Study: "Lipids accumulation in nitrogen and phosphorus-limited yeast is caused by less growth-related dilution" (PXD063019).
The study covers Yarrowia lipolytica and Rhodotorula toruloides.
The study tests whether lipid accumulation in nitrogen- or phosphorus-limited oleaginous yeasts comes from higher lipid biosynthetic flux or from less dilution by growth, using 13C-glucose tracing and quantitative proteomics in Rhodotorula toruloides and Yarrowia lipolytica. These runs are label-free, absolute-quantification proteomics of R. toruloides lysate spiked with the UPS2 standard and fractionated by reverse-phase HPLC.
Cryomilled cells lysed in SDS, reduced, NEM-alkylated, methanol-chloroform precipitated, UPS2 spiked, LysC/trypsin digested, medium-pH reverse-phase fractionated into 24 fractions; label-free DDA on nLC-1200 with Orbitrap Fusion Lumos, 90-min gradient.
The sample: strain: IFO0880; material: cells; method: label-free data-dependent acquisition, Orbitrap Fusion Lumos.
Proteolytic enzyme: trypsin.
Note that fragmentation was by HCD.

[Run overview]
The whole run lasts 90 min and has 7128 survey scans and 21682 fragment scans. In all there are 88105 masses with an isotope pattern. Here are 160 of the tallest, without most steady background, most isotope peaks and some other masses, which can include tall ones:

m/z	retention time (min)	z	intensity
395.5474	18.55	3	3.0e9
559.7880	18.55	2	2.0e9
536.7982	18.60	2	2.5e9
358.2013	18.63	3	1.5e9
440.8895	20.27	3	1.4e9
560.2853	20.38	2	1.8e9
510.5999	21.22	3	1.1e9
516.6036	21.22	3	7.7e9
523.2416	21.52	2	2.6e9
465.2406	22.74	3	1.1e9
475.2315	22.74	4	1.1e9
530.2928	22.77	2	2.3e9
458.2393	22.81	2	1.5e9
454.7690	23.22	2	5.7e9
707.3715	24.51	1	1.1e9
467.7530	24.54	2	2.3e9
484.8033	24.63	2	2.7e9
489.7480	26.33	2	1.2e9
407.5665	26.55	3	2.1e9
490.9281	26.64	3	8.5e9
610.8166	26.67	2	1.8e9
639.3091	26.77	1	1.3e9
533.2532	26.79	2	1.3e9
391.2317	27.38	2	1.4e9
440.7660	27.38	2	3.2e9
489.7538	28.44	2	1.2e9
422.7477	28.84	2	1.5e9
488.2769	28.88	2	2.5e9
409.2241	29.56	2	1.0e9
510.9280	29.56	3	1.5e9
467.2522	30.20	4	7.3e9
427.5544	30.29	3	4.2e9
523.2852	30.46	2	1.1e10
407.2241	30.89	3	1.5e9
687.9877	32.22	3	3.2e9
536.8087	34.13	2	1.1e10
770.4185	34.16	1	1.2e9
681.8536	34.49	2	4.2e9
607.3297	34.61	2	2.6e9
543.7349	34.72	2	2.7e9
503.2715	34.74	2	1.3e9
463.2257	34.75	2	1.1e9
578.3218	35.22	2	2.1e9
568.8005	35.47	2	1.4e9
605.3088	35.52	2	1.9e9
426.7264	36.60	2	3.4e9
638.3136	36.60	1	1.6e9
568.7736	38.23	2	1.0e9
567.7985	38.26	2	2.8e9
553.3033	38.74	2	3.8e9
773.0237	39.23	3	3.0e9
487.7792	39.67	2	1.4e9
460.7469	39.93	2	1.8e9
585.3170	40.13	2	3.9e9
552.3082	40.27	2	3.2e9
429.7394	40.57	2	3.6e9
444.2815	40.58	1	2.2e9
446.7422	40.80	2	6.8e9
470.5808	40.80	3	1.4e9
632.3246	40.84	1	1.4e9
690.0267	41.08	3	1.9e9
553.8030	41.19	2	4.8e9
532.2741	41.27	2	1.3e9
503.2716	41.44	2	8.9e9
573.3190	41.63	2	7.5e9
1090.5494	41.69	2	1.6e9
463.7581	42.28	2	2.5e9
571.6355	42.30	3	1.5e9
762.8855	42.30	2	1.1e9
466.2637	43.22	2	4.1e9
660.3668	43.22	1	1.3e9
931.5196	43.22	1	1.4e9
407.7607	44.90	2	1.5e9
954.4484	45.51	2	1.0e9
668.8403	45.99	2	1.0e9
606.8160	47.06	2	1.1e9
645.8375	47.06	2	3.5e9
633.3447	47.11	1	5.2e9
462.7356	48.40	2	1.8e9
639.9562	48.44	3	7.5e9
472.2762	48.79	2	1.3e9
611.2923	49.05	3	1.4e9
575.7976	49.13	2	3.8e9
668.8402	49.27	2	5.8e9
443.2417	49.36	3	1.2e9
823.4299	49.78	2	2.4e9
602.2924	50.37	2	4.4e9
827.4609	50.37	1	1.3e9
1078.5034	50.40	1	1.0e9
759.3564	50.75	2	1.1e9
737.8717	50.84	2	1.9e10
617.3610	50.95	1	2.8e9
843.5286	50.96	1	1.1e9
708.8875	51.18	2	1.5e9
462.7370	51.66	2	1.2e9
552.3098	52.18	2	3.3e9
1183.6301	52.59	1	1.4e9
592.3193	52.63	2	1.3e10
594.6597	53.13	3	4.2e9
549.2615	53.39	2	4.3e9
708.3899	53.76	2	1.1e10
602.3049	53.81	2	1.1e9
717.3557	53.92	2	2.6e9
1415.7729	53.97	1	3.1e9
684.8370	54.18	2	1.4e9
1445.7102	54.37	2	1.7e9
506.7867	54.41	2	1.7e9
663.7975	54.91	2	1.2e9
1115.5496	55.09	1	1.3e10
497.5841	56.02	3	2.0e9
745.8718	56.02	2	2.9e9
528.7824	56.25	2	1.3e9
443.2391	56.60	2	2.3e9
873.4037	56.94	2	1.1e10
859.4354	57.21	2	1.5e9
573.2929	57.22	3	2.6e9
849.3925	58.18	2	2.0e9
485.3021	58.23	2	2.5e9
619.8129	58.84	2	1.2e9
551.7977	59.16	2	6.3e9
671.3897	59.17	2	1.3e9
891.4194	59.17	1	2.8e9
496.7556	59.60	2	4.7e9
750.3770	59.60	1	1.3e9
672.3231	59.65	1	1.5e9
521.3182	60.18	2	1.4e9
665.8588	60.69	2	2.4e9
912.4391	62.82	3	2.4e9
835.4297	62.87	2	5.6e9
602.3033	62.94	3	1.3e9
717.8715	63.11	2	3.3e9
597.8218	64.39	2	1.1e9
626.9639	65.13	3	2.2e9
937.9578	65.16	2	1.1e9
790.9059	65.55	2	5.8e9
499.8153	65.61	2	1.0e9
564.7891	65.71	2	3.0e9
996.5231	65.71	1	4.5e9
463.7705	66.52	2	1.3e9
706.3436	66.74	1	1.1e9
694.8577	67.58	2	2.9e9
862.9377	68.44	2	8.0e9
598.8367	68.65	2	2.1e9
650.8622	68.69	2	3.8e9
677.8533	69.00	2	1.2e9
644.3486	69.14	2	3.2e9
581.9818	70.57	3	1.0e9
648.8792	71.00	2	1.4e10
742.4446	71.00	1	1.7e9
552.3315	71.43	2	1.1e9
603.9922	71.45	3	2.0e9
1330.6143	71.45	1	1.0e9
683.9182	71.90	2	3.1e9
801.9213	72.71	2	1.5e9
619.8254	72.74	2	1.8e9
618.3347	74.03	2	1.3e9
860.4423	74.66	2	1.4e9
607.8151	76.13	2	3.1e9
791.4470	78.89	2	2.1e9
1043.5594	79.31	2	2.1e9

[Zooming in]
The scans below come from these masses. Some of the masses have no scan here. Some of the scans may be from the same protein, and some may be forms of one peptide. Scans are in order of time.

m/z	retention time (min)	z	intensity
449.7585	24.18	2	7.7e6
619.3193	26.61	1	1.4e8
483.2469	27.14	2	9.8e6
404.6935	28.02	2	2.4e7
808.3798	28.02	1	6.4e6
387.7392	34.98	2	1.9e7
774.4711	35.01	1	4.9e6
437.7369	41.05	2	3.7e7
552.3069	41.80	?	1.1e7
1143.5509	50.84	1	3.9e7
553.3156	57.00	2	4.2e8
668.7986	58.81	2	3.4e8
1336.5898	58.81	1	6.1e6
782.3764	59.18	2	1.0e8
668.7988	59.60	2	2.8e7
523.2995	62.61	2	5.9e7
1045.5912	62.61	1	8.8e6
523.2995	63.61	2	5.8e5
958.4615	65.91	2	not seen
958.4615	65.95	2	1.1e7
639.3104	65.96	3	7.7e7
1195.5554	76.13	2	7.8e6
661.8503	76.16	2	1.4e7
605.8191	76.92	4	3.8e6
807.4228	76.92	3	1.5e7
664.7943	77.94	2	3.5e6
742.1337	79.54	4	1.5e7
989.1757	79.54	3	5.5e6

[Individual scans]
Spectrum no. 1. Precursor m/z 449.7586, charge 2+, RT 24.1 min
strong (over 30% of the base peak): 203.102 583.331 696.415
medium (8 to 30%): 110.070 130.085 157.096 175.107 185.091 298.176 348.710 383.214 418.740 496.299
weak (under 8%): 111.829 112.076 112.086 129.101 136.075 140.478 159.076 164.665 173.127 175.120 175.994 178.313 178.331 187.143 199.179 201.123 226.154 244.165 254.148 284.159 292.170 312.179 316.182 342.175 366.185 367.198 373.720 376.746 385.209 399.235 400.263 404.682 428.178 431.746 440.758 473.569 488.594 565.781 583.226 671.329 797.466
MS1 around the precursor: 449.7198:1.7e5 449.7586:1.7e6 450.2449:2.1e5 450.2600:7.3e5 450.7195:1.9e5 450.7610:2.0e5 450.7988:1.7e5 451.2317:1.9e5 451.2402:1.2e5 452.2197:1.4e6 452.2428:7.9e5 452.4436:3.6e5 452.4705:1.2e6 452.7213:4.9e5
Peptide candidates:
  TTISIAHR (confidence 99%)
Source protein: BY PROTMAP: gi|472584894|gb|EMS22469.1| ATP-binding cassette, subfamily B (MDR/TAP), member 1 [Rhodosporidium toruloides NP11] gi|647400971|emb|CDR46869.1| RHTO0S13e02740g1_1 [Rhodosporidium torulo... (FGENESH: predicted gene_18.8, A0A0K3CVY7)
Peak identities:
mz,ion
175.120,y1+ +R
312.179,y2+ +H
383.214,y3+ +A
496.299,y4+ +I
583.331,y5+ +S
292.170,y5++
696.415,y6+ +I
348.710,y6++
797.466,y7+ +T
399.235,y7++
203.102,b2+ +TT
316.182,b3+ +I
366.185,y3-NH3+
185.091,b2-H2O+
298.176,b3-H2O+
385.209,b4-H2O+
175.107,a2+
440.758,prec-H2O++
173.127,int(IS-CO)
201.123,int(IS)
110.070,H immonium
112.086,R-NH3 immonium

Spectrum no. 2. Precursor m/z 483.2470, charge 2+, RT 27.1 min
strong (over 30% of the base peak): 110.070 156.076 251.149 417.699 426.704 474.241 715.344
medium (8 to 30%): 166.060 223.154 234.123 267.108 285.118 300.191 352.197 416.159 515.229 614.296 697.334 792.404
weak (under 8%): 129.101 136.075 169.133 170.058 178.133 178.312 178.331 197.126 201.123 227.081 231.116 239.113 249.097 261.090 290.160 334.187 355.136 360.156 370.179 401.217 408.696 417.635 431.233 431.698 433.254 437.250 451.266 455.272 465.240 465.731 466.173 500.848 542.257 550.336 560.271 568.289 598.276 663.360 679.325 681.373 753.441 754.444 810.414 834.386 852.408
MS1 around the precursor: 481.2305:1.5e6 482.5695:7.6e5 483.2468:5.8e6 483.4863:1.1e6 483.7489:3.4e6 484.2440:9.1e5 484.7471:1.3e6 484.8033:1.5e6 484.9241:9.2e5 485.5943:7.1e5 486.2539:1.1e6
Peptide candidates:
  LHTVVMEH (confidence 99%)
Source protein: Adenylyl cyclase-associated protein (AAT19DRAFT_15337, A0A2T0A6Z2)
Peak identities:
mz,ion
156.076,y1+ +H
285.118,y2+ +E
416.159,y3+ +M
515.229,y4+ +V
614.296,y5+ +V
715.344,y6+ +T
852.408,y7+ +H
426.704,y7++
251.149,b2+ +LH
352.197,b3+ +T
451.266,b4+ +V
550.336,b5+ +V
681.373,b6+ +M
810.414,b7+ +E
267.108,y2-H2O+
697.334,y6-H2O+
834.386,y7-H2O+
417.699,y7-H2O++
334.187,b3-H2O+
433.254,b4-H2O+
663.360,b6-H2O+
792.404,b7-H2O+
223.154,a2+
474.241,prec-H2O++
201.123,int(TV)
231.116,int(VM)
239.113,int(HT)
261.090,int(ME)
300.191,int(TVV)
360.156,int(VME)
431.233,int(TVVM)
437.250,int(HTVV)
110.070,H immonium

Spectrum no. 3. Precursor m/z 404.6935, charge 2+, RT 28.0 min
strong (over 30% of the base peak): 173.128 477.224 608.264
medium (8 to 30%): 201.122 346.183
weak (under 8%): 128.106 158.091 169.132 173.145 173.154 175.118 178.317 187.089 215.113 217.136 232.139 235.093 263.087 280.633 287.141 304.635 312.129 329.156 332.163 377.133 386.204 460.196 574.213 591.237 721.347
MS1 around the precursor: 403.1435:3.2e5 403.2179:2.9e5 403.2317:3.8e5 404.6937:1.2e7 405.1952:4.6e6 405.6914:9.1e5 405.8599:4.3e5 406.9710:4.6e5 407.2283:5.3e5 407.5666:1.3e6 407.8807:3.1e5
Peptide candidates:
  SLMMNGR (confidence 99%)
Source protein: 40S ribosomal protein s5 (Rt10032_c05g2268, A0A511KD00)
Peak identities:
mz,ion
175.118,y1+ +R
232.139,y2+ +G
346.183,y3+ +N
477.224,y4+ +M
608.264,y5+ +M
304.635,y5++
721.347,y6+ +L
201.122,b2+ +SL
332.163,b3+ +M
158.091,y1-NH3+
215.113,y2-NH3+
329.156,y3-NH3+
460.196,y4-NH3+
591.237,y5-NH3+
173.128,a2+
235.093,int(MM-CO)
263.087,int(MM)
377.133,int(MMN)

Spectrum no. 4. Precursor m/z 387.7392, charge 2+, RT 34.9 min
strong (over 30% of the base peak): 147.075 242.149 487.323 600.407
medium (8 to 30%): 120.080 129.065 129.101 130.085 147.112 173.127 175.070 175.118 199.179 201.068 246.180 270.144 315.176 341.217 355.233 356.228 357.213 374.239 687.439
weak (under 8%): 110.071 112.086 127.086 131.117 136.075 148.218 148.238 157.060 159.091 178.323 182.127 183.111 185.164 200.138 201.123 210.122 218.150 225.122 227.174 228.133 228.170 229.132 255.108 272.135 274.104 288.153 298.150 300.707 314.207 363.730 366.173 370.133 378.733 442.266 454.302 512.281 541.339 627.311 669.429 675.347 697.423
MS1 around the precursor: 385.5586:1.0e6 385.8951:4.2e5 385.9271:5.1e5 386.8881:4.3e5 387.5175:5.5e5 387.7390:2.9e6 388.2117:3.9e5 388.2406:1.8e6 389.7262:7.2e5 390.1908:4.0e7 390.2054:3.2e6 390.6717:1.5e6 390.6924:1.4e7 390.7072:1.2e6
Peptide candidates:
  SSIIQVK (confidence 98%)
Source protein: Adenylyl cyclase-associated protein (AAT19DRAFT_15337, A0A2T0A6Z2)
Peak identities:
mz,ion
147.112,y1+ +K
246.180,y2+ +V
374.239,y3+ +Q
487.323,y4+ +I
600.407,y5+ +I
300.707,y5++
687.439,y6+ +S
175.070,b2+ +SS
288.153,b3+ +I
129.101,y1-H2O+
130.085,y1-NH3+
228.170,y2-H2O+
356.228,y3-H2O+
357.213,y3-NH3+
669.429,y6-H2O+
157.060,b2-H2O+
270.144,b3-H2O+
147.075,a2+
378.733,prec-H2O++
173.127,int(SI-CO)
183.111,int(SI-H2O)
199.179,int(II-CO)
200.138,int(QV-CO)
201.123,int(SI)
227.174,int(II)
228.133,int(QV)
242.149,int(IQ)
314.207,int(SII)
341.217,int(IQV)
355.233,int(IIQ)
442.266,int(SIIQ)
454.302,int(IIQV)

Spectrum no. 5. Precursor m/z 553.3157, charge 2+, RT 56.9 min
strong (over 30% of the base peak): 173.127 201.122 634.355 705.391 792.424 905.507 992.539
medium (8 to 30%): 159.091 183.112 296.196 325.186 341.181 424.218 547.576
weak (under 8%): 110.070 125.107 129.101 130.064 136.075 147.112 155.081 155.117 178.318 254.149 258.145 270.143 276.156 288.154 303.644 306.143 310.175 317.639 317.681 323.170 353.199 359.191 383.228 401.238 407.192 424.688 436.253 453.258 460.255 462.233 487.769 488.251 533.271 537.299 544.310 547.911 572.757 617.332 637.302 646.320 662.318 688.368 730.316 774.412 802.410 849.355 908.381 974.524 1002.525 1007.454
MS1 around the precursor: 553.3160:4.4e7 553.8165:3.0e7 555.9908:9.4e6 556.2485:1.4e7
Peptide candidates:
  LSLSAPINYK (confidence 99%)
Source protein: Mechanosensitive ion channel protein (FGENESH: predicted gene_3.62, A0A0K3CB35)
Peak identities:
mz,ion
147.112,y1+ +K
310.175,y2+ +Y
424.218,y3+ +N
537.299,y4+ +I
634.355,y5+ +P
317.681,y5++
705.391,y6+ +A
353.199,y6++
792.424,y7+ +S
905.507,y8+ +L
453.258,y8++
992.539,y9+ +S
201.122,b2+ +LS
401.238,b4+ +LS
129.101,y1-H2O+
407.192,y3-NH3+
617.332,y5-NH3+
688.368,y6-NH3+
774.412,y7-H2O+
974.524,y9-H2O+
487.769,y9-H2O++
183.112,b2-H2O+
296.196,b3-H2O+
383.228,b4-H2O+
173.127,a2+
544.310,prec-H2O++
270.143,int(SLS-H2O)
288.154,int(SLS)
325.186,int(PIN)
359.191,int(SLSA)
488.251,int(PINY)
136.075,Y immonium
Another precursor seems to contribute: QAWEHVDMEAWEK [z=3] - y2+ 276.156, y3+ 462.233, y4+ 533.271, y5+ 662.318, y7+ 908.381, y8+ 1007.454

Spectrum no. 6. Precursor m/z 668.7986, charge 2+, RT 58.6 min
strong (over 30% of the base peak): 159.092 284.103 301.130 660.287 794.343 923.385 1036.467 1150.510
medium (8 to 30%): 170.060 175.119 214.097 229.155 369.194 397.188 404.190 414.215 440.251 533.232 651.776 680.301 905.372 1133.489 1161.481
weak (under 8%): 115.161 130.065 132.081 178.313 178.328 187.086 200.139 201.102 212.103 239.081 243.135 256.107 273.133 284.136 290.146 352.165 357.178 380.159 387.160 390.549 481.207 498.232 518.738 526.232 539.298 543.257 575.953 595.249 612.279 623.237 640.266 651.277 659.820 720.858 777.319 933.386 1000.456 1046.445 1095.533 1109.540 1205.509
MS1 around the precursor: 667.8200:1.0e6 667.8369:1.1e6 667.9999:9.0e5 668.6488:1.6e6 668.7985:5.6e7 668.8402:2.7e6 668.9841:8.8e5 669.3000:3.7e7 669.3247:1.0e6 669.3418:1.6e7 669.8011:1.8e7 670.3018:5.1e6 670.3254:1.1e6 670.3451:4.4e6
Peptide candidates:
  WNIENFENDR (confidence 99%)
Source protein: Adenylyl cyclase-associated protein (AAT19DRAFT_15337, A0A2T0A6Z2)
Peak identities:
mz,ion
175.119,y1+ +R
290.146,y2+ +D
404.190,y3+ +N
533.232,y4+ +E
680.301,y5+ +F
794.343,y6+ +N
923.385,y7+ +E
1036.467,y8+ +I
518.738,y8++
1150.510,y9+ +N
301.130,b2+ +WN
414.215,b3+ +I
543.257,b4+ +E
387.160,y3-NH3+
777.319,y6-NH3+
905.372,y7-H2O+
1133.489,y9-NH3+
284.103,b2-NH3+
397.188,b3-NH3+
526.232,b4-NH3+
640.266,b5-NH3+
273.133,a2+
660.287,prec-NH3++
243.135,int(IE)
357.178,int(NIE)
159.092,W immonium

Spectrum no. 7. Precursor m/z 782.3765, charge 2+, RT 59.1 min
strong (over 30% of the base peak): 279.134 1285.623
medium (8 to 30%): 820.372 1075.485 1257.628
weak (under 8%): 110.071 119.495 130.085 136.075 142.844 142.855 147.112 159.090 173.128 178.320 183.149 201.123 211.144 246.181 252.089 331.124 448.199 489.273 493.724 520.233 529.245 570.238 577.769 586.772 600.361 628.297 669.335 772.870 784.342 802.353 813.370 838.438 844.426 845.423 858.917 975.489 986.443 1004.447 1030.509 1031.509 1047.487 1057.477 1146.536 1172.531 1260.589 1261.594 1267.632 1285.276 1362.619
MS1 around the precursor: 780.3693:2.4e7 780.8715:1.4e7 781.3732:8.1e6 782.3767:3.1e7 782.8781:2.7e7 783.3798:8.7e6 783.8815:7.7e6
Peptide candidates:
  FYHPSSTPSAPIPY (confidence 90%)
Source protein: Adenosylmethionine decarboxylase (AAT19DRAFT_11217, A0A2S9ZXG7)
Peak identities:
mz,ion
279.134,y2+ +PY
489.273,y4+ +PI
448.199,b3+ +FYH
1004.447,b9+
1075.485,b10+ +A
1172.531,b11+ +P
586.772,b11++
1285.623,b12+ +I
802.353,b7-H2O+
986.443,b9-H2O+
493.724,b9-H2O++
1057.477,b10-H2O+
529.245,b10-H2O++
577.769,b11-H2O++
1047.487,a10+
1257.628,a12+
183.149,int(PI-CO)
211.144,int(PI)
110.071,H immonium
136.075,Y immonium

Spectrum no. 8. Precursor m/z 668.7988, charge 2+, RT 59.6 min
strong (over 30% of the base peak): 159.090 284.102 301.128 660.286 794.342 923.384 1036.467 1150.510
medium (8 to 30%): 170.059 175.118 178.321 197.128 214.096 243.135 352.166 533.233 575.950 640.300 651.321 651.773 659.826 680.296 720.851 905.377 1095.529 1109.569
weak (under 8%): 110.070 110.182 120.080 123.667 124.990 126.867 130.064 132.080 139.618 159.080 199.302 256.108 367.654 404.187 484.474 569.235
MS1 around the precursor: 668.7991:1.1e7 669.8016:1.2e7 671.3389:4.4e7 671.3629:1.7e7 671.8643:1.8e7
The same precursor as scan 6. Recurring here: that scan's y1+, y3+, y4+, y5+, y6+, y7+, y8+ and y9+.
Peptide candidates:
  WNIENFENDR (confidence 99%)
Source protein: Adenylyl cyclase-associated protein (AAT19DRAFT_15337, A0A2T0A6Z2)
Peak identities:
mz,ion
175.118,y1+ +R
404.187,y3+ +ND
533.233,y4+ +E
680.296,y5+ +F
794.342,y6+ +N
923.384,y7+ +E
1036.467,y8+ +I
1150.510,y9+ +N
301.128,b2+ +WN
905.377,y7-H2O+
284.102,b2-NH3+
660.286,prec-NH3++
243.135,int(IE)
120.080,F immonium
159.090,W immonium

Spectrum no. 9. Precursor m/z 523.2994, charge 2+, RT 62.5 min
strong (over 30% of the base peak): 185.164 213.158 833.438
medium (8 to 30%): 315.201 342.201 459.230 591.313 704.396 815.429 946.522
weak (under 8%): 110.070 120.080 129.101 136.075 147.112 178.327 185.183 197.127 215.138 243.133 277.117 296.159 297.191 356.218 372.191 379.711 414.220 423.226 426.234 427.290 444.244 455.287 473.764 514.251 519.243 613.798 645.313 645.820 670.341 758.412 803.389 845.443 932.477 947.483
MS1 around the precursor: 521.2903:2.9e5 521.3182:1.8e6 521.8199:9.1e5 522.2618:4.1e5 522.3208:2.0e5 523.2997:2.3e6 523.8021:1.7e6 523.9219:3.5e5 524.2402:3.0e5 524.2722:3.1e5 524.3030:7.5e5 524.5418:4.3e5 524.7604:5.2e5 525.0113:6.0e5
Peptide candidates:
  VLEIFEPAK (confidence 99%)
Source protein: Adenosylmethionine decarboxylase (AAT19DRAFT_11217, A0A2S9ZXG7)
Peak identities:
mz,ion
147.112,y1+ +K
315.201,y3+ +PA
444.244,y4+ +E
591.313,y5+ +F
296.159,y5++
704.396,y6+ +I
833.438,y7+ +E
946.522,y8+ +L
473.764,y8++
213.158,b2+ +VL
342.201,b3+ +E
455.287,b4+ +I
129.101,y1-H2O+
297.191,y3-H2O+
426.234,y4-H2O+
815.429,y7-H2O+
185.164,a2+
427.290,a4+
215.138,int(LE-CO)
243.133,int(LE)
277.117,int(FE)
356.218,int(LEI)
519.243,int(EIFE)
120.080,F immonium

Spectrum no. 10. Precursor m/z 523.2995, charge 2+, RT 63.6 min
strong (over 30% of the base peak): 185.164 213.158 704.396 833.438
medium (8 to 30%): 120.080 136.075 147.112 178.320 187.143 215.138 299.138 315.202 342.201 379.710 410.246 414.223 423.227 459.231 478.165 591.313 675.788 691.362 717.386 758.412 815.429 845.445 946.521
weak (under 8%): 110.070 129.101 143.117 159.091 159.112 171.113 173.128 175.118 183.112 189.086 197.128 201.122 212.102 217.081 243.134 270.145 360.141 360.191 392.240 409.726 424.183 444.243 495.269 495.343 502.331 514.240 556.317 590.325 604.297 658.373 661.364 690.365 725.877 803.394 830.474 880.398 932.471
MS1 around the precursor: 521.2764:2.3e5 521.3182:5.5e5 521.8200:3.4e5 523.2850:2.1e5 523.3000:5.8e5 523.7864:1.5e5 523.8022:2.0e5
Same precursor as scan 9. Recurring here: that scan's b3+, y1+, y3+, y4+, y5+, y6+, y7+ and y8+.
Peptide candidates:
  VLEIFEPAK (confidence 99%)
Source protein: Adenosylmethionine decarboxylase (AAT19DRAFT_11217, A0A2S9ZXG7)
Peak identities:
mz,ion
147.112,y1+ +K
315.202,y3+ +PA
444.243,y4+ +E
591.313,y5+ +F
704.396,y6+ +I
833.438,y7+ +E
946.521,y8+ +L
213.158,b2+ +VL
342.201,b3+ +E
129.101,y1-H2O+
201.122,y2-NH3+
815.429,y7-H2O+
185.164,a2+
215.138,int(LE-CO)
243.134,int(LE)
120.080,F immonium

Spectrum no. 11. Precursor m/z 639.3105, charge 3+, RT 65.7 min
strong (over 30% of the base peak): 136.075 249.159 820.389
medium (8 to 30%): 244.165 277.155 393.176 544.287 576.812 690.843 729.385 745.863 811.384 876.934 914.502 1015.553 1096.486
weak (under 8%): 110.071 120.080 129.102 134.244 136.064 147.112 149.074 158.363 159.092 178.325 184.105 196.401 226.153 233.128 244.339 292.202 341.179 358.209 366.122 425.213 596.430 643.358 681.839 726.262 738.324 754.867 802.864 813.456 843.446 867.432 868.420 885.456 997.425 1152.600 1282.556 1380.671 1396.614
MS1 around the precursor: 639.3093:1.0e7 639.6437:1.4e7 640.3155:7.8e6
Peptide candidates:
  YIMQC[Nethylmaleimide]HTTGLVWNPK (confidence 99%)
Source protein: Adenylyl cyclase-associated protein (AAT19DRAFT_15337, A0A2T0A6Z2)
Peak identities:
mz,ion
147.112,y1+ +K
244.165,y2+ +P
358.209,y3+ +N
544.287,y4+ +W
643.358,y5+ +V
813.456,y7+ +GL
914.502,y8+ +T
1015.553,y9+ +T
1152.600,y10+ +H
576.812,y10++
1380.671,y11+ +C[Nethylmaleimide]
690.843,y11++
754.867,y12++ +Q
820.389,y13++ +M
876.934,y14++ +I
277.155,b2+ +YI
129.102,y1-H2O+
226.153,y2-H2O+
341.179,y3-NH3+
681.839,y11-H2O++
745.863,y12-H2O++
811.384,y13-H2O++
868.420,y14-NH3++
249.159,a2+
366.122,int(C[Nethylmaleimide]H)
110.071,H immonium
136.075,Y immonium
159.092,W immonium

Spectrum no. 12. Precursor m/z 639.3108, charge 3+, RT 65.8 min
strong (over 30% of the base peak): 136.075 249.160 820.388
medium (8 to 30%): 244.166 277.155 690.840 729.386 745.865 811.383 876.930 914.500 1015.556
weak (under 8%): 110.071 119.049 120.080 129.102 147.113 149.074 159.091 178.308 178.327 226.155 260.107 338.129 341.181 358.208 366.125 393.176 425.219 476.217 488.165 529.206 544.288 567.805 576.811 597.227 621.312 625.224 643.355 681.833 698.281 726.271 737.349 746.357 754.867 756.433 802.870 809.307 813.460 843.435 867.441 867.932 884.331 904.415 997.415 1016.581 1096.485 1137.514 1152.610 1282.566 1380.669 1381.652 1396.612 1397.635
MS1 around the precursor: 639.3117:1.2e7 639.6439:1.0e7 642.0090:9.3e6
The same precursor as scan 11 and at about the same time. Recurring here: scan 11's y9+, y10+, y10++, y11+, y11++, y12++, y13++ and y14++.
Peptide candidates:
  YIMQC[Nethylmaleimide]HTTGLVWNPK (confidence 99%)
Source protein: Adenylyl cyclase-associated protein (AAT19DRAFT_15337, A0A2T0A6Z2)
Peak identities:
mz,ion
147.113,y1+ +K
244.166,y2+ +P
358.208,y3+ +N
544.288,y4+ +W
643.355,y5+ +V
756.433,y6+ +L
813.460,y7+ +G
914.500,y8+ +T
1015.556,y9+ +T
1152.610,y10+ +H
576.811,y10++
1380.669,y11+ +C[Nethylmaleimide]
690.840,y11++
754.867,y12++ +Q
820.388,y13++ +M
876.930,y14++ +I
277.155,b2+ +YI
129.102,y1-H2O+
226.155,y2-H2O+
341.181,y3-NH3+
567.805,y10-H2O++
681.833,y11-H2O++
745.865,y12-H2O++
746.357,y12-NH3++
811.383,y13-H2O++
867.932,y14-H2O++
249.160,a2+
260.107,int(MQ)
338.129,int(C[Nethylmaleimide]H-CO)
366.125,int(C[Nethylmaleimide]H)
488.165,int(MQC[Nethylmaleimide])
625.224,int(MQC[Nethylmaleimide]H)
110.071,H immonium
136.075,Y immonium
159.091,W immonium

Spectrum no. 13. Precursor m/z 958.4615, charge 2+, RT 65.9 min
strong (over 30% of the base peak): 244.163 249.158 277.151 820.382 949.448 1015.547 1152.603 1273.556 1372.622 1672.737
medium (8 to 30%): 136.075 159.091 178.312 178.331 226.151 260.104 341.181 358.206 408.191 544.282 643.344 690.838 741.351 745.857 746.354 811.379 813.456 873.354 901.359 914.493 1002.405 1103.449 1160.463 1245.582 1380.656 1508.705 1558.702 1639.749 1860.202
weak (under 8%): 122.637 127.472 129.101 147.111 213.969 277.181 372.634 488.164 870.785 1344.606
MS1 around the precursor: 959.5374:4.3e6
The same neutral mass as scan 11, at another charge and at about the same time. The peaks in common include that scan's y5+, y7+, y8+, y9+, y10+, y11+, y11++ and y13++.
Peptide candidates:
  YIMQC[Nethylmaleimide]HTTGLVWNPK (confidence 99%)
Source protein: Adenylyl cyclase-associated protein (AAT19DRAFT_15337, A0A2T0A6Z2)
Peak identities:
mz,ion
147.111,y1+ +K
244.163,y2+ +P
358.206,y3+ +N
544.282,y4+ +W
643.344,y5+ +V
813.456,y7+ +GL
914.493,y8+ +T
1015.547,y9+ +T
1152.603,y10+ +H
1380.656,y11+ +C[Nethylmaleimide]
690.838,y11++
1508.705,y12+ +Q
1639.749,y13+ +M
820.382,y13++
277.151,b2+ +YI
408.191,b3+ +M
901.359,b6+ +QC[Nethylmaleimide]H
1002.405,b7+ +T
1103.449,b8+ +T
1160.463,b9+ +G
1273.556,b10+ +L
1372.622,b11+ +V
1558.702,b12+ +W
1672.737,b13+ +N
129.101,y1-H2O+
226.151,y2-H2O+
341.181,y3-NH3+
745.857,y12-H2O++
746.354,y12-NH3++
811.379,y13-H2O++
249.158,a2+
949.448,prec-H2O++
260.104,int(MQ)
136.075,Y immonium
159.091,W immonium

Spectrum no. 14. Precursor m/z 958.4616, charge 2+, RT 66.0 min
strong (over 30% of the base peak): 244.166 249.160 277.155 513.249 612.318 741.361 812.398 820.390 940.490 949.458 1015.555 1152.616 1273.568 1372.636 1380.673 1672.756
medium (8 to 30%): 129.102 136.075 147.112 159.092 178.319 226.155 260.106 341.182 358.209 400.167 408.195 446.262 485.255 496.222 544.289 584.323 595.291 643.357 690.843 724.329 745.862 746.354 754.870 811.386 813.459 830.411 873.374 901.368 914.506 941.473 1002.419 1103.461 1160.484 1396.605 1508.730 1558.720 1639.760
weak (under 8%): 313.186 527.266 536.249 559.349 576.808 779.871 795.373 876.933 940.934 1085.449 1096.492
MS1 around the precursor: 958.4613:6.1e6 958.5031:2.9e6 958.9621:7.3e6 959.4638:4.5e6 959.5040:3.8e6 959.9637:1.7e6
Same precursor as scan 13 and at about the same time. Recurring here: that scan's y8+, y9+, y10+, y11+, y11++, y12+, y13+ and y13++.
Peptide candidates:
  YIMQC[Nethylmaleimide]HTTGLVWNPK (confidence 99%)
Source protein: Adenylyl cyclase-associated protein (AAT19DRAFT_15337, A0A2T0A6Z2)
Peak identities:
mz,ion
147.112,y1+ +K
244.166,y2+ +P
358.209,y3+ +N
544.289,y4+ +W
643.357,y5+ +V
813.459,y7+ +GL
914.506,y8+ +T
1015.555,y9+ +T
1152.616,y10+ +H
576.808,y10++
1380.673,y11+ +C[Nethylmaleimide]
690.843,y11++
1508.730,y12+ +Q
754.870,y12++
1639.760,y13+ +M
820.390,y13++
876.933,y14++ +I
277.155,b2+ +YI
408.195,b3+ +M
536.249,b4+ +Q
901.368,b6+ +C[Nethylmaleimide]H
1002.419,b7+ +T
1103.461,b8+ +T
1160.484,b9+ +G
1273.568,b10+ +L
1372.636,b11+ +V
1558.720,b12+ +W
779.871,b12++
1672.756,b13+ +N
129.102,y1-H2O+
226.155,y2-H2O+
341.182,y3-NH3+
527.266,y4-NH3+
745.862,y12-H2O++
746.354,y12-NH3++
811.386,y13-H2O++
1085.449,b8-H2O+
249.160,a2+
873.374,a6+
949.458,prec-H2O++
260.106,int(MQ)
136.075,Y immonium
159.092,W immonium

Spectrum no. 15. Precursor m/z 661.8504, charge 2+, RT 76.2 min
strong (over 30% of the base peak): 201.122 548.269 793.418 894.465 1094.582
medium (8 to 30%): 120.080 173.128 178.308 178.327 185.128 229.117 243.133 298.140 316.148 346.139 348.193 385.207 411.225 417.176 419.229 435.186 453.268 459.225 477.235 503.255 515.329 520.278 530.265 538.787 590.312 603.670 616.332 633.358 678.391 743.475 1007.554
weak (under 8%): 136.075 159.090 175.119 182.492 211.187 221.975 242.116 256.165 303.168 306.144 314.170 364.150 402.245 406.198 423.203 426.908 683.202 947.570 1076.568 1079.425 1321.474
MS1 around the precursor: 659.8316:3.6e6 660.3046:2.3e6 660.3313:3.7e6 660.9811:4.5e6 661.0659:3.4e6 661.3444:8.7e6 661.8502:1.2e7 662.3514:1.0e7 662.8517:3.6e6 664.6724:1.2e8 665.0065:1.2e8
Peptide candidates:
  DISLTDYIQVR (confidence 99%)
Source protein: 40S ribosomal protein s5 (Rt10032_c05g2268, A0A511KD00)
Peak identities:
mz,ion
175.119,y1+ +R
402.245,y3+ +QV
515.329,y4+ +I
678.391,y5+ +Y
793.418,y6+ +D
894.465,y7+ +T
1007.554,y8+ +L
1094.582,y9+ +S
229.117,b2+ +DI
316.148,b3+ +S
1076.568,y9-H2O+
538.787,y9-H2O++
298.140,b3-H2O+
411.225,b4-H2O+
201.122,a2+
136.075,Y immonium

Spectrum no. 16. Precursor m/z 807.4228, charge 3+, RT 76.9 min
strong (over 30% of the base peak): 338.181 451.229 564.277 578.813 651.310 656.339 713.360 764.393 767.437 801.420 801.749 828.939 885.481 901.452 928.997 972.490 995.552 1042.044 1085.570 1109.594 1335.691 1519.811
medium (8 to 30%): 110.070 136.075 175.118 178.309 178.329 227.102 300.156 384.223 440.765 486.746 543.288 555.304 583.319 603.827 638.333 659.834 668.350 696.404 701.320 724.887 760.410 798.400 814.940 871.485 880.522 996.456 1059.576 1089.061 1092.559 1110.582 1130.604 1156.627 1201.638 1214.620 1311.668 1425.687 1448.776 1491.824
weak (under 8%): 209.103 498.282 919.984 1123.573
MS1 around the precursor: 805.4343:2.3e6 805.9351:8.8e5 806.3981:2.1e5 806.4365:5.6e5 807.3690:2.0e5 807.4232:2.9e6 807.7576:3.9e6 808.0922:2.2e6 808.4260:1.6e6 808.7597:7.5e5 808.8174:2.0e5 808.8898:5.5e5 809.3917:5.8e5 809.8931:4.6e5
Peptide candidates:
  RSPLEIALDNPELAHLSPEYR (confidence 99%)
Source protein: BY PROTMAP: gi|472584894|gb|EMS22469.1| ATP-binding cassette, subfamily B (MDR/TAP), member 1 [Rhodosporidium toruloides NP11] gi|647400971|emb|CDR46869.1| RHTO0S13e02740g1_1 [Rhodosporidium torulo... (FGENESH: predicted gene_18.8, A0A0K3CVY7)
Peak identities:
mz,ion
175.118,y1+ +R
338.181,y2+ +Y
564.277,y4+ +PE
651.310,y5+ +S
764.393,y6+ +L
901.452,y7+ +H
451.229,y7++
972.490,y8+ +A
486.746,y8++
1085.570,y9+ +L
543.288,y9++
1214.620,y10+ +E
1311.668,y11+ +P
656.339,y11++
713.360,y12++ +N
1089.061,y19++
583.319,b5+
696.404,b6+ +I
767.437,b7+ +A
384.223,b7++
880.522,b8+ +L
440.765,b8++
995.552,b9+ +D
498.282,b9++
1109.594,b10+ +N
555.304,b10++
603.827,b11++ +P
1335.691,b12+ +E
668.350,b12++
1448.776,b13+ +L
724.887,b13++
1519.811,b14+ +A
760.410,b14++
828.939,b15++ +H
885.481,b16++ +L
928.997,b17++ +S
1042.044,b19++ +PE
1123.573,b20++ +Y
1092.559,b10-NH3+
659.834,b12-NH3++
919.984,b17-H2O++
1491.824,a14+
801.420,prec-H2O+++
801.749,prec-NH3+++
209.103,int(AH)
227.102,int(PE)
300.156,int(ALD)
110.070,H immonium
136.075,Y immonium

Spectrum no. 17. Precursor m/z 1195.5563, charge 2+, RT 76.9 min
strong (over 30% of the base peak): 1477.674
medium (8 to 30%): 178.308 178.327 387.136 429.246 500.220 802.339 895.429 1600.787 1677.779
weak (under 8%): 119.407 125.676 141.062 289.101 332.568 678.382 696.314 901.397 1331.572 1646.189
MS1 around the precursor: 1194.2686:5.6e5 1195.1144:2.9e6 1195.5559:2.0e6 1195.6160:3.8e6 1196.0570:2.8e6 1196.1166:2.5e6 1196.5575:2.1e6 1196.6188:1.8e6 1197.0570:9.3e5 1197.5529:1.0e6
Peptide candidates:
  C[Nethylmaleimide]SAINVSIPEEGEEEGVFVEK (confidence 90%)
Source protein: Adenylyl cyclase-associated protein (AAT19DRAFT_15337, A0A2T0A6Z2)
Peak identities:
mz,ion
678.382,y6+
1477.674,y13+
1677.779,y15+ +SI
387.136,b3+ +C[Nethylmaleimide]SA
500.220,b4+ +I
696.314,b6-NH3+
895.429,b8-H2O+

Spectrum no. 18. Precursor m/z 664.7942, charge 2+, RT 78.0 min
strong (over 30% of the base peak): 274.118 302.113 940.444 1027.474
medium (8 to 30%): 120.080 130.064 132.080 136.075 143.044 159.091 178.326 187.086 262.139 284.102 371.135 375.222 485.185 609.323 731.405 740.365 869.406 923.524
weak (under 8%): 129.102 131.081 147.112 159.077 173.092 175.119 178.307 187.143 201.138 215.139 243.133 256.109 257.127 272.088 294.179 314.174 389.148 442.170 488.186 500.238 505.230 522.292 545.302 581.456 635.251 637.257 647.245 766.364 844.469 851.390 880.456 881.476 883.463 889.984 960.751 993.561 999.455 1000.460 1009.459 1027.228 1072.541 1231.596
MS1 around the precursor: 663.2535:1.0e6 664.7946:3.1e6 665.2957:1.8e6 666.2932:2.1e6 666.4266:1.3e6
Peptide candidates:
  DWSAEMSFLDK (confidence 99%)
Source protein: Adenosylmethionine decarboxylase (AAT19DRAFT_11217, A0A2S9ZXG7)
Peak identities:
mz,ion
147.112,y1+ +K
262.139,y2+ +D
375.222,y3+ +L
522.292,y4+ +F
609.323,y5+ +S
740.365,y6+ +M
869.406,y7+ +E
940.444,y8+ +A
1027.474,y9+ +S
302.113,b2+ +DW
389.148,b3+ +S
129.102,y1-H2O+
851.390,y7-H2O+
1009.459,y9-H2O+
505.230,y9-H2O++
284.102,b2-H2O+
371.135,b3-H2O+
442.170,b4-H2O+
274.118,a2+
131.081,int(SA-CO)
159.077,int(SA)
120.080,F immonium
159.091,W immonium

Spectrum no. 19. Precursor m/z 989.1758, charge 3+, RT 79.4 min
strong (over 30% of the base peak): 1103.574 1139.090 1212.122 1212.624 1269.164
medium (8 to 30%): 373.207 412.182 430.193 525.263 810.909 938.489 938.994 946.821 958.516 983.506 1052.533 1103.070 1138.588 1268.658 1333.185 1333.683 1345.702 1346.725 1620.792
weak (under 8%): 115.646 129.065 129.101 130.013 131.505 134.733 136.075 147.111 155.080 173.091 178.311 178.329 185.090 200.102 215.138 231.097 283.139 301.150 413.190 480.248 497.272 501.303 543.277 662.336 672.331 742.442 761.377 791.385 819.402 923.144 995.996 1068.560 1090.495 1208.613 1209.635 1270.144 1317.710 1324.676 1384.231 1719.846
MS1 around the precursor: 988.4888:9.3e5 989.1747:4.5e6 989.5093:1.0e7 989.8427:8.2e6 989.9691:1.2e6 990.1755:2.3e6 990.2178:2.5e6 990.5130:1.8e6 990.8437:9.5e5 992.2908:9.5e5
Peptide candidates:
  GAATEIFATIDRVPSIDSYSEAGLKPEK (confidence 99%)
Source protein: BY PROTMAP: gi|472584894|gb|EMS22469.1| ATP-binding cassette, subfamily B (MDR/TAP), member 1 [Rhodosporidium toruloides NP11] gi|647400971|emb|CDR46869.1| RHTO0S13e02740g1_1 [Rhodosporidium torulo... (FGENESH: predicted gene_18.8, A0A0K3CVY7)
Peak identities:
mz,ion
147.111,y1+ +K
373.207,y3+ +PE
501.303,y4+ +K
742.442,y7+ +AGL
958.516,y9+ +SE
1208.613,y11+ +SY
1620.792,y15+
810.909,y15++
1719.846,y16+ +V
938.489,y17++ +R
995.996,y18++ +D
1052.533,y19++ +I
1103.070,y20++ +T
1138.588,y21++ +A
1212.122,y22++ +F
1268.658,y23++ +I
1333.185,y24++ +E
129.065,b2+ +GA
200.102,b3+ +A
301.150,b4+ +T
430.193,b5+ +E
543.277,b6+ +I
761.377,b8+ +FA
1345.702,b13+
129.101,y1-H2O+
1103.574,y10-H2O+
1324.676,y24-NH3++
283.139,b4-H2O+
412.182,b5-H2O+
525.263,b6-H2O+
672.331,b7-H2O+
1317.710,a13+
983.506,prec-NH3+++
155.080,int(AT-H2O)
173.091,int(AT)
185.090,int(PS)
215.138,int(TI)
231.097,int(TE)
136.075,Y immonium
938.994,y17++ 13C
1139.090,y21++ 13C
1212.624,y22++ 13C
1269.164,y23++ 13C
1333.683,y24++ 13C

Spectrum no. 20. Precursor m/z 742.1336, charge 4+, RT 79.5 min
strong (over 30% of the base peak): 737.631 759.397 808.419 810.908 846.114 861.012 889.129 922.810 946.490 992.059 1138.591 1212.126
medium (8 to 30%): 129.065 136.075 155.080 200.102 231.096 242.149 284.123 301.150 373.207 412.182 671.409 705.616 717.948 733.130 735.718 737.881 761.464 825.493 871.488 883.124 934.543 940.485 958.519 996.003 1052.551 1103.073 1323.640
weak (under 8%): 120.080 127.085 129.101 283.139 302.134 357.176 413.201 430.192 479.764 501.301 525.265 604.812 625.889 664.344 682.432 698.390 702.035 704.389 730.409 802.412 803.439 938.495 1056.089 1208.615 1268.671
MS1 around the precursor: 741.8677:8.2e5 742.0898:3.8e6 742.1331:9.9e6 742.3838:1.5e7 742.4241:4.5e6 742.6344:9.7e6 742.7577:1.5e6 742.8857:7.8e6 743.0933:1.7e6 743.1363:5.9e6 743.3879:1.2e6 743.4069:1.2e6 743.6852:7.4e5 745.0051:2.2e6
The same neutral mass as scan 19, at another charge and at about the same time. The peaks in common include that scan's y15++, y17++, y18++, y19++, y20++, y21++, y22++ and y23++.
Peptide candidates:
  GAATEIFATIDRVPSIDSYSEAGLKPEK (confidence 99%)
Source protein: BY PROTMAP: gi|472584894|gb|EMS22469.1| ATP-binding cassette, subfamily B (MDR/TAP), member 1 [Rhodosporidium toruloides NP11] gi|647400971|emb|CDR46869.1| RHTO0S13e02740g1_1 [Rhodosporidium torulo... (FGENESH: predicted gene_18.8, A0A0K3CVY7)
Peak identities:
mz,ion
373.207,y3+ +PEK
501.301,y4+ +K
671.409,y6+ +GL
871.488,y8+ +EA
958.519,y9+ +S
479.764,y9++
1208.615,y11+ +SY
604.812,y11++
1323.640,y12+ +D
810.908,y15++ +PSI
938.495,y17++ +RV
996.003,y18++ +D
664.344,y18+++
1052.551,y19++ +I
702.035,y19+++
1103.073,y20++ +T
735.718,y20+++
1138.591,y21++ +A
759.397,y21+++
1212.126,y22++ +F
808.419,y22+++
1268.671,y23++ +I
846.114,y23+++
889.129,y24+++ +E
922.810,y25+++ +T
946.490,y26+++ +A
129.065,b2+ +GA
200.102,b3+ +A
301.150,b4+ +T
430.192,b5+ +E
129.101,y1-H2O+
242.149,y4-H2O++
283.139,b4-H2O+
412.182,b5-H2O+
525.265,b6-H2O+
737.631,prec-H2O++++
737.881,prec-NH3++++
231.096,int(TE)
284.123,int(ATE-H2O)
302.134,int(ATE)
413.201,int(PSID)
120.080,F immonium
136.075,Y immonium

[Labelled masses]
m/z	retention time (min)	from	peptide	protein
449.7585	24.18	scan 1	TTISIAHR	BY PROTMAP: gi|472584894|gb|EMS22469.1| ATP-binding cassette, subfamily B (MDR/TAP), member 1 [Rhodosporidium toruloides NP11] gi|647400971|emb|CDR46869.1| RHTO0S13e02740g1_1 [Rhodosporidium torulo... (A0A0K3CVY7)
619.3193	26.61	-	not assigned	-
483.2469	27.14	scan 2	LHTVVMEH	Adenylyl cyclase-associated protein (A0A2T0A6Z2)
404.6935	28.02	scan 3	SLMMNGR	40S ribosomal protein s5 (A0A511KD00)
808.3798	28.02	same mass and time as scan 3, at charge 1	SLMMNGR	40S ribosomal protein s5 (A0A511KD00)
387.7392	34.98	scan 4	SSIIQVK	Adenylyl cyclase-associated protein (A0A2T0A6Z2)
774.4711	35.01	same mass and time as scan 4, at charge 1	SSIIQVK	Adenylyl cyclase-associated protein (A0A2T0A6Z2)
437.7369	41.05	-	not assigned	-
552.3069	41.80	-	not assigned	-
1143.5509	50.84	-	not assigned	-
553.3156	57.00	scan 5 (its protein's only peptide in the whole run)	LSLSAPINYK	Mechanosensitive ion channel protein (A0A0K3CB35) (rests on one peptide)
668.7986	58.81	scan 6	WNIENFENDR	Adenylyl cyclase-associated protein (A0A2T0A6Z2)
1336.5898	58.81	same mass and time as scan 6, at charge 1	WNIENFENDR	Adenylyl cyclase-associated protein (A0A2T0A6Z2)
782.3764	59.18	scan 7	FYHPSSTPSAPIPY	Adenosylmethionine decarboxylase (A0A2S9ZXG7)
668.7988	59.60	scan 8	WNIENFENDR	Adenylyl cyclase-associated protein (A0A2T0A6Z2)
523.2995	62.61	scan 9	VLEIFEPAK	Adenosylmethionine decarboxylase (A0A2S9ZXG7)
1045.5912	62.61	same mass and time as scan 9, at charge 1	VLEIFEPAK	Adenosylmethionine decarboxylase (A0A2S9ZXG7)
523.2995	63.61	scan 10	VLEIFEPAK	Adenosylmethionine decarboxylase (A0A2S9ZXG7)
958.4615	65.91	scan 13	YIMQC[Nethylmaleimide]HTTGLVWNPK	Adenylyl cyclase-associated protein (A0A2T0A6Z2)
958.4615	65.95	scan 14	YIMQC[Nethylmaleimide]HTTGLVWNPK	Adenylyl cyclase-associated protein (A0A2T0A6Z2)
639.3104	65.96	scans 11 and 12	YIMQC[Nethylmaleimide]HTTGLVWNPK	Adenylyl cyclase-associated protein (A0A2T0A6Z2)
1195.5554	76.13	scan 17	C[Nethylmaleimide]SAINVSIPEEGEEEGVFVEK	Adenylyl cyclase-associated protein (A0A2T0A6Z2)
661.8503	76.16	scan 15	DISLTDYIQVR	40S ribosomal protein s5 (A0A511KD00)
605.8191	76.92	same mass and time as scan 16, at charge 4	RSPLEIALDNPELAHLSPEYR	BY PROTMAP: gi|472584894|gb|EMS22469.1| ATP-binding cassette, subfamily B (MDR/TAP), member 1 [Rhodosporidium toruloides NP11] gi|647400971|emb|CDR46869.1| RHTO0S13e02740g1_1 [Rhodosporidium torulo... (A0A0K3CVY7)
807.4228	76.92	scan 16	RSPLEIALDNPELAHLSPEYR	BY PROTMAP: gi|472584894|gb|EMS22469.1| ATP-binding cassette, subfamily B (MDR/TAP), member 1 [Rhodosporidium toruloides NP11] gi|647400971|emb|CDR46869.1| RHTO0S13e02740g1_1 [Rhodosporidium torulo... (A0A0K3CVY7)
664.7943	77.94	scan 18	DWSAEMSFLDK	Adenosylmethionine decarboxylase (A0A2S9ZXG7)
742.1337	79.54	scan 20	GAATEIFATIDRVPSIDSYSEAGLKPEK	BY PROTMAP: gi|472584894|gb|EMS22469.1| ATP-binding cassette, subfamily B (MDR/TAP), member 1 [Rhodosporidium toruloides NP11] gi|647400971|emb|CDR46869.1| RHTO0S13e02740g1_1 [Rhodosporidium torulo... (A0A0K3CVY7)
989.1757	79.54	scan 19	GAATEIFATIDRVPSIDSYSEAGLKPEK	BY PROTMAP: gi|472584894|gb|EMS22469.1| ATP-binding cassette, subfamily B (MDR/TAP), member 1 [Rhodosporidium toruloides NP11] gi|647400971|emb|CDR46869.1| RHTO0S13e02740g1_1 [Rhodosporidium torulo... (A0A0K3CVY7)

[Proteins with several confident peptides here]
- Scans 1, 16, 19 and 20: 3 peptides of BY PROTMAP: gi|472584894|gb|EMS22469.1| ATP-binding cassette, subfamily B (MDR/TAP), member 1 [Rhodosporidium toruloides NP11] gi|647400971|emb|CDR46869.1| RHTO0S13e02740g1_1 [Rhodosporidium torulo... (FGENESH: predicted gene_18.8, A0A0K3CVY7). These scans cover residues 164-184, 525-552 and 755-762 of its 1482 residues.
- Scans 2, 4, 6, 8, 11, 12, 13, 14 and 17: 5 peptides of Adenylyl cyclase-associated protein (AAT19DRAFT_15337, A0A2T0A6Z2). These scans cover residues 236-250, 376-385, 405-411, 481-501 and 516-523 of its 525 residues.
- Scans 3 and 15: 2 peptides of 40S ribosomal protein s5 (Rt10032_c05g2268, A0A511KD00). These scans cover residues 61-71 and 102-108 of its 231 residues.
- Scans 7, 9, 10 and 18: 3 peptides of Adenosylmethionine decarboxylase (AAT19DRAFT_11217, A0A2S9ZXG7). These scans cover residues 168-178, 287-300 and 419-427 of its 497 residues.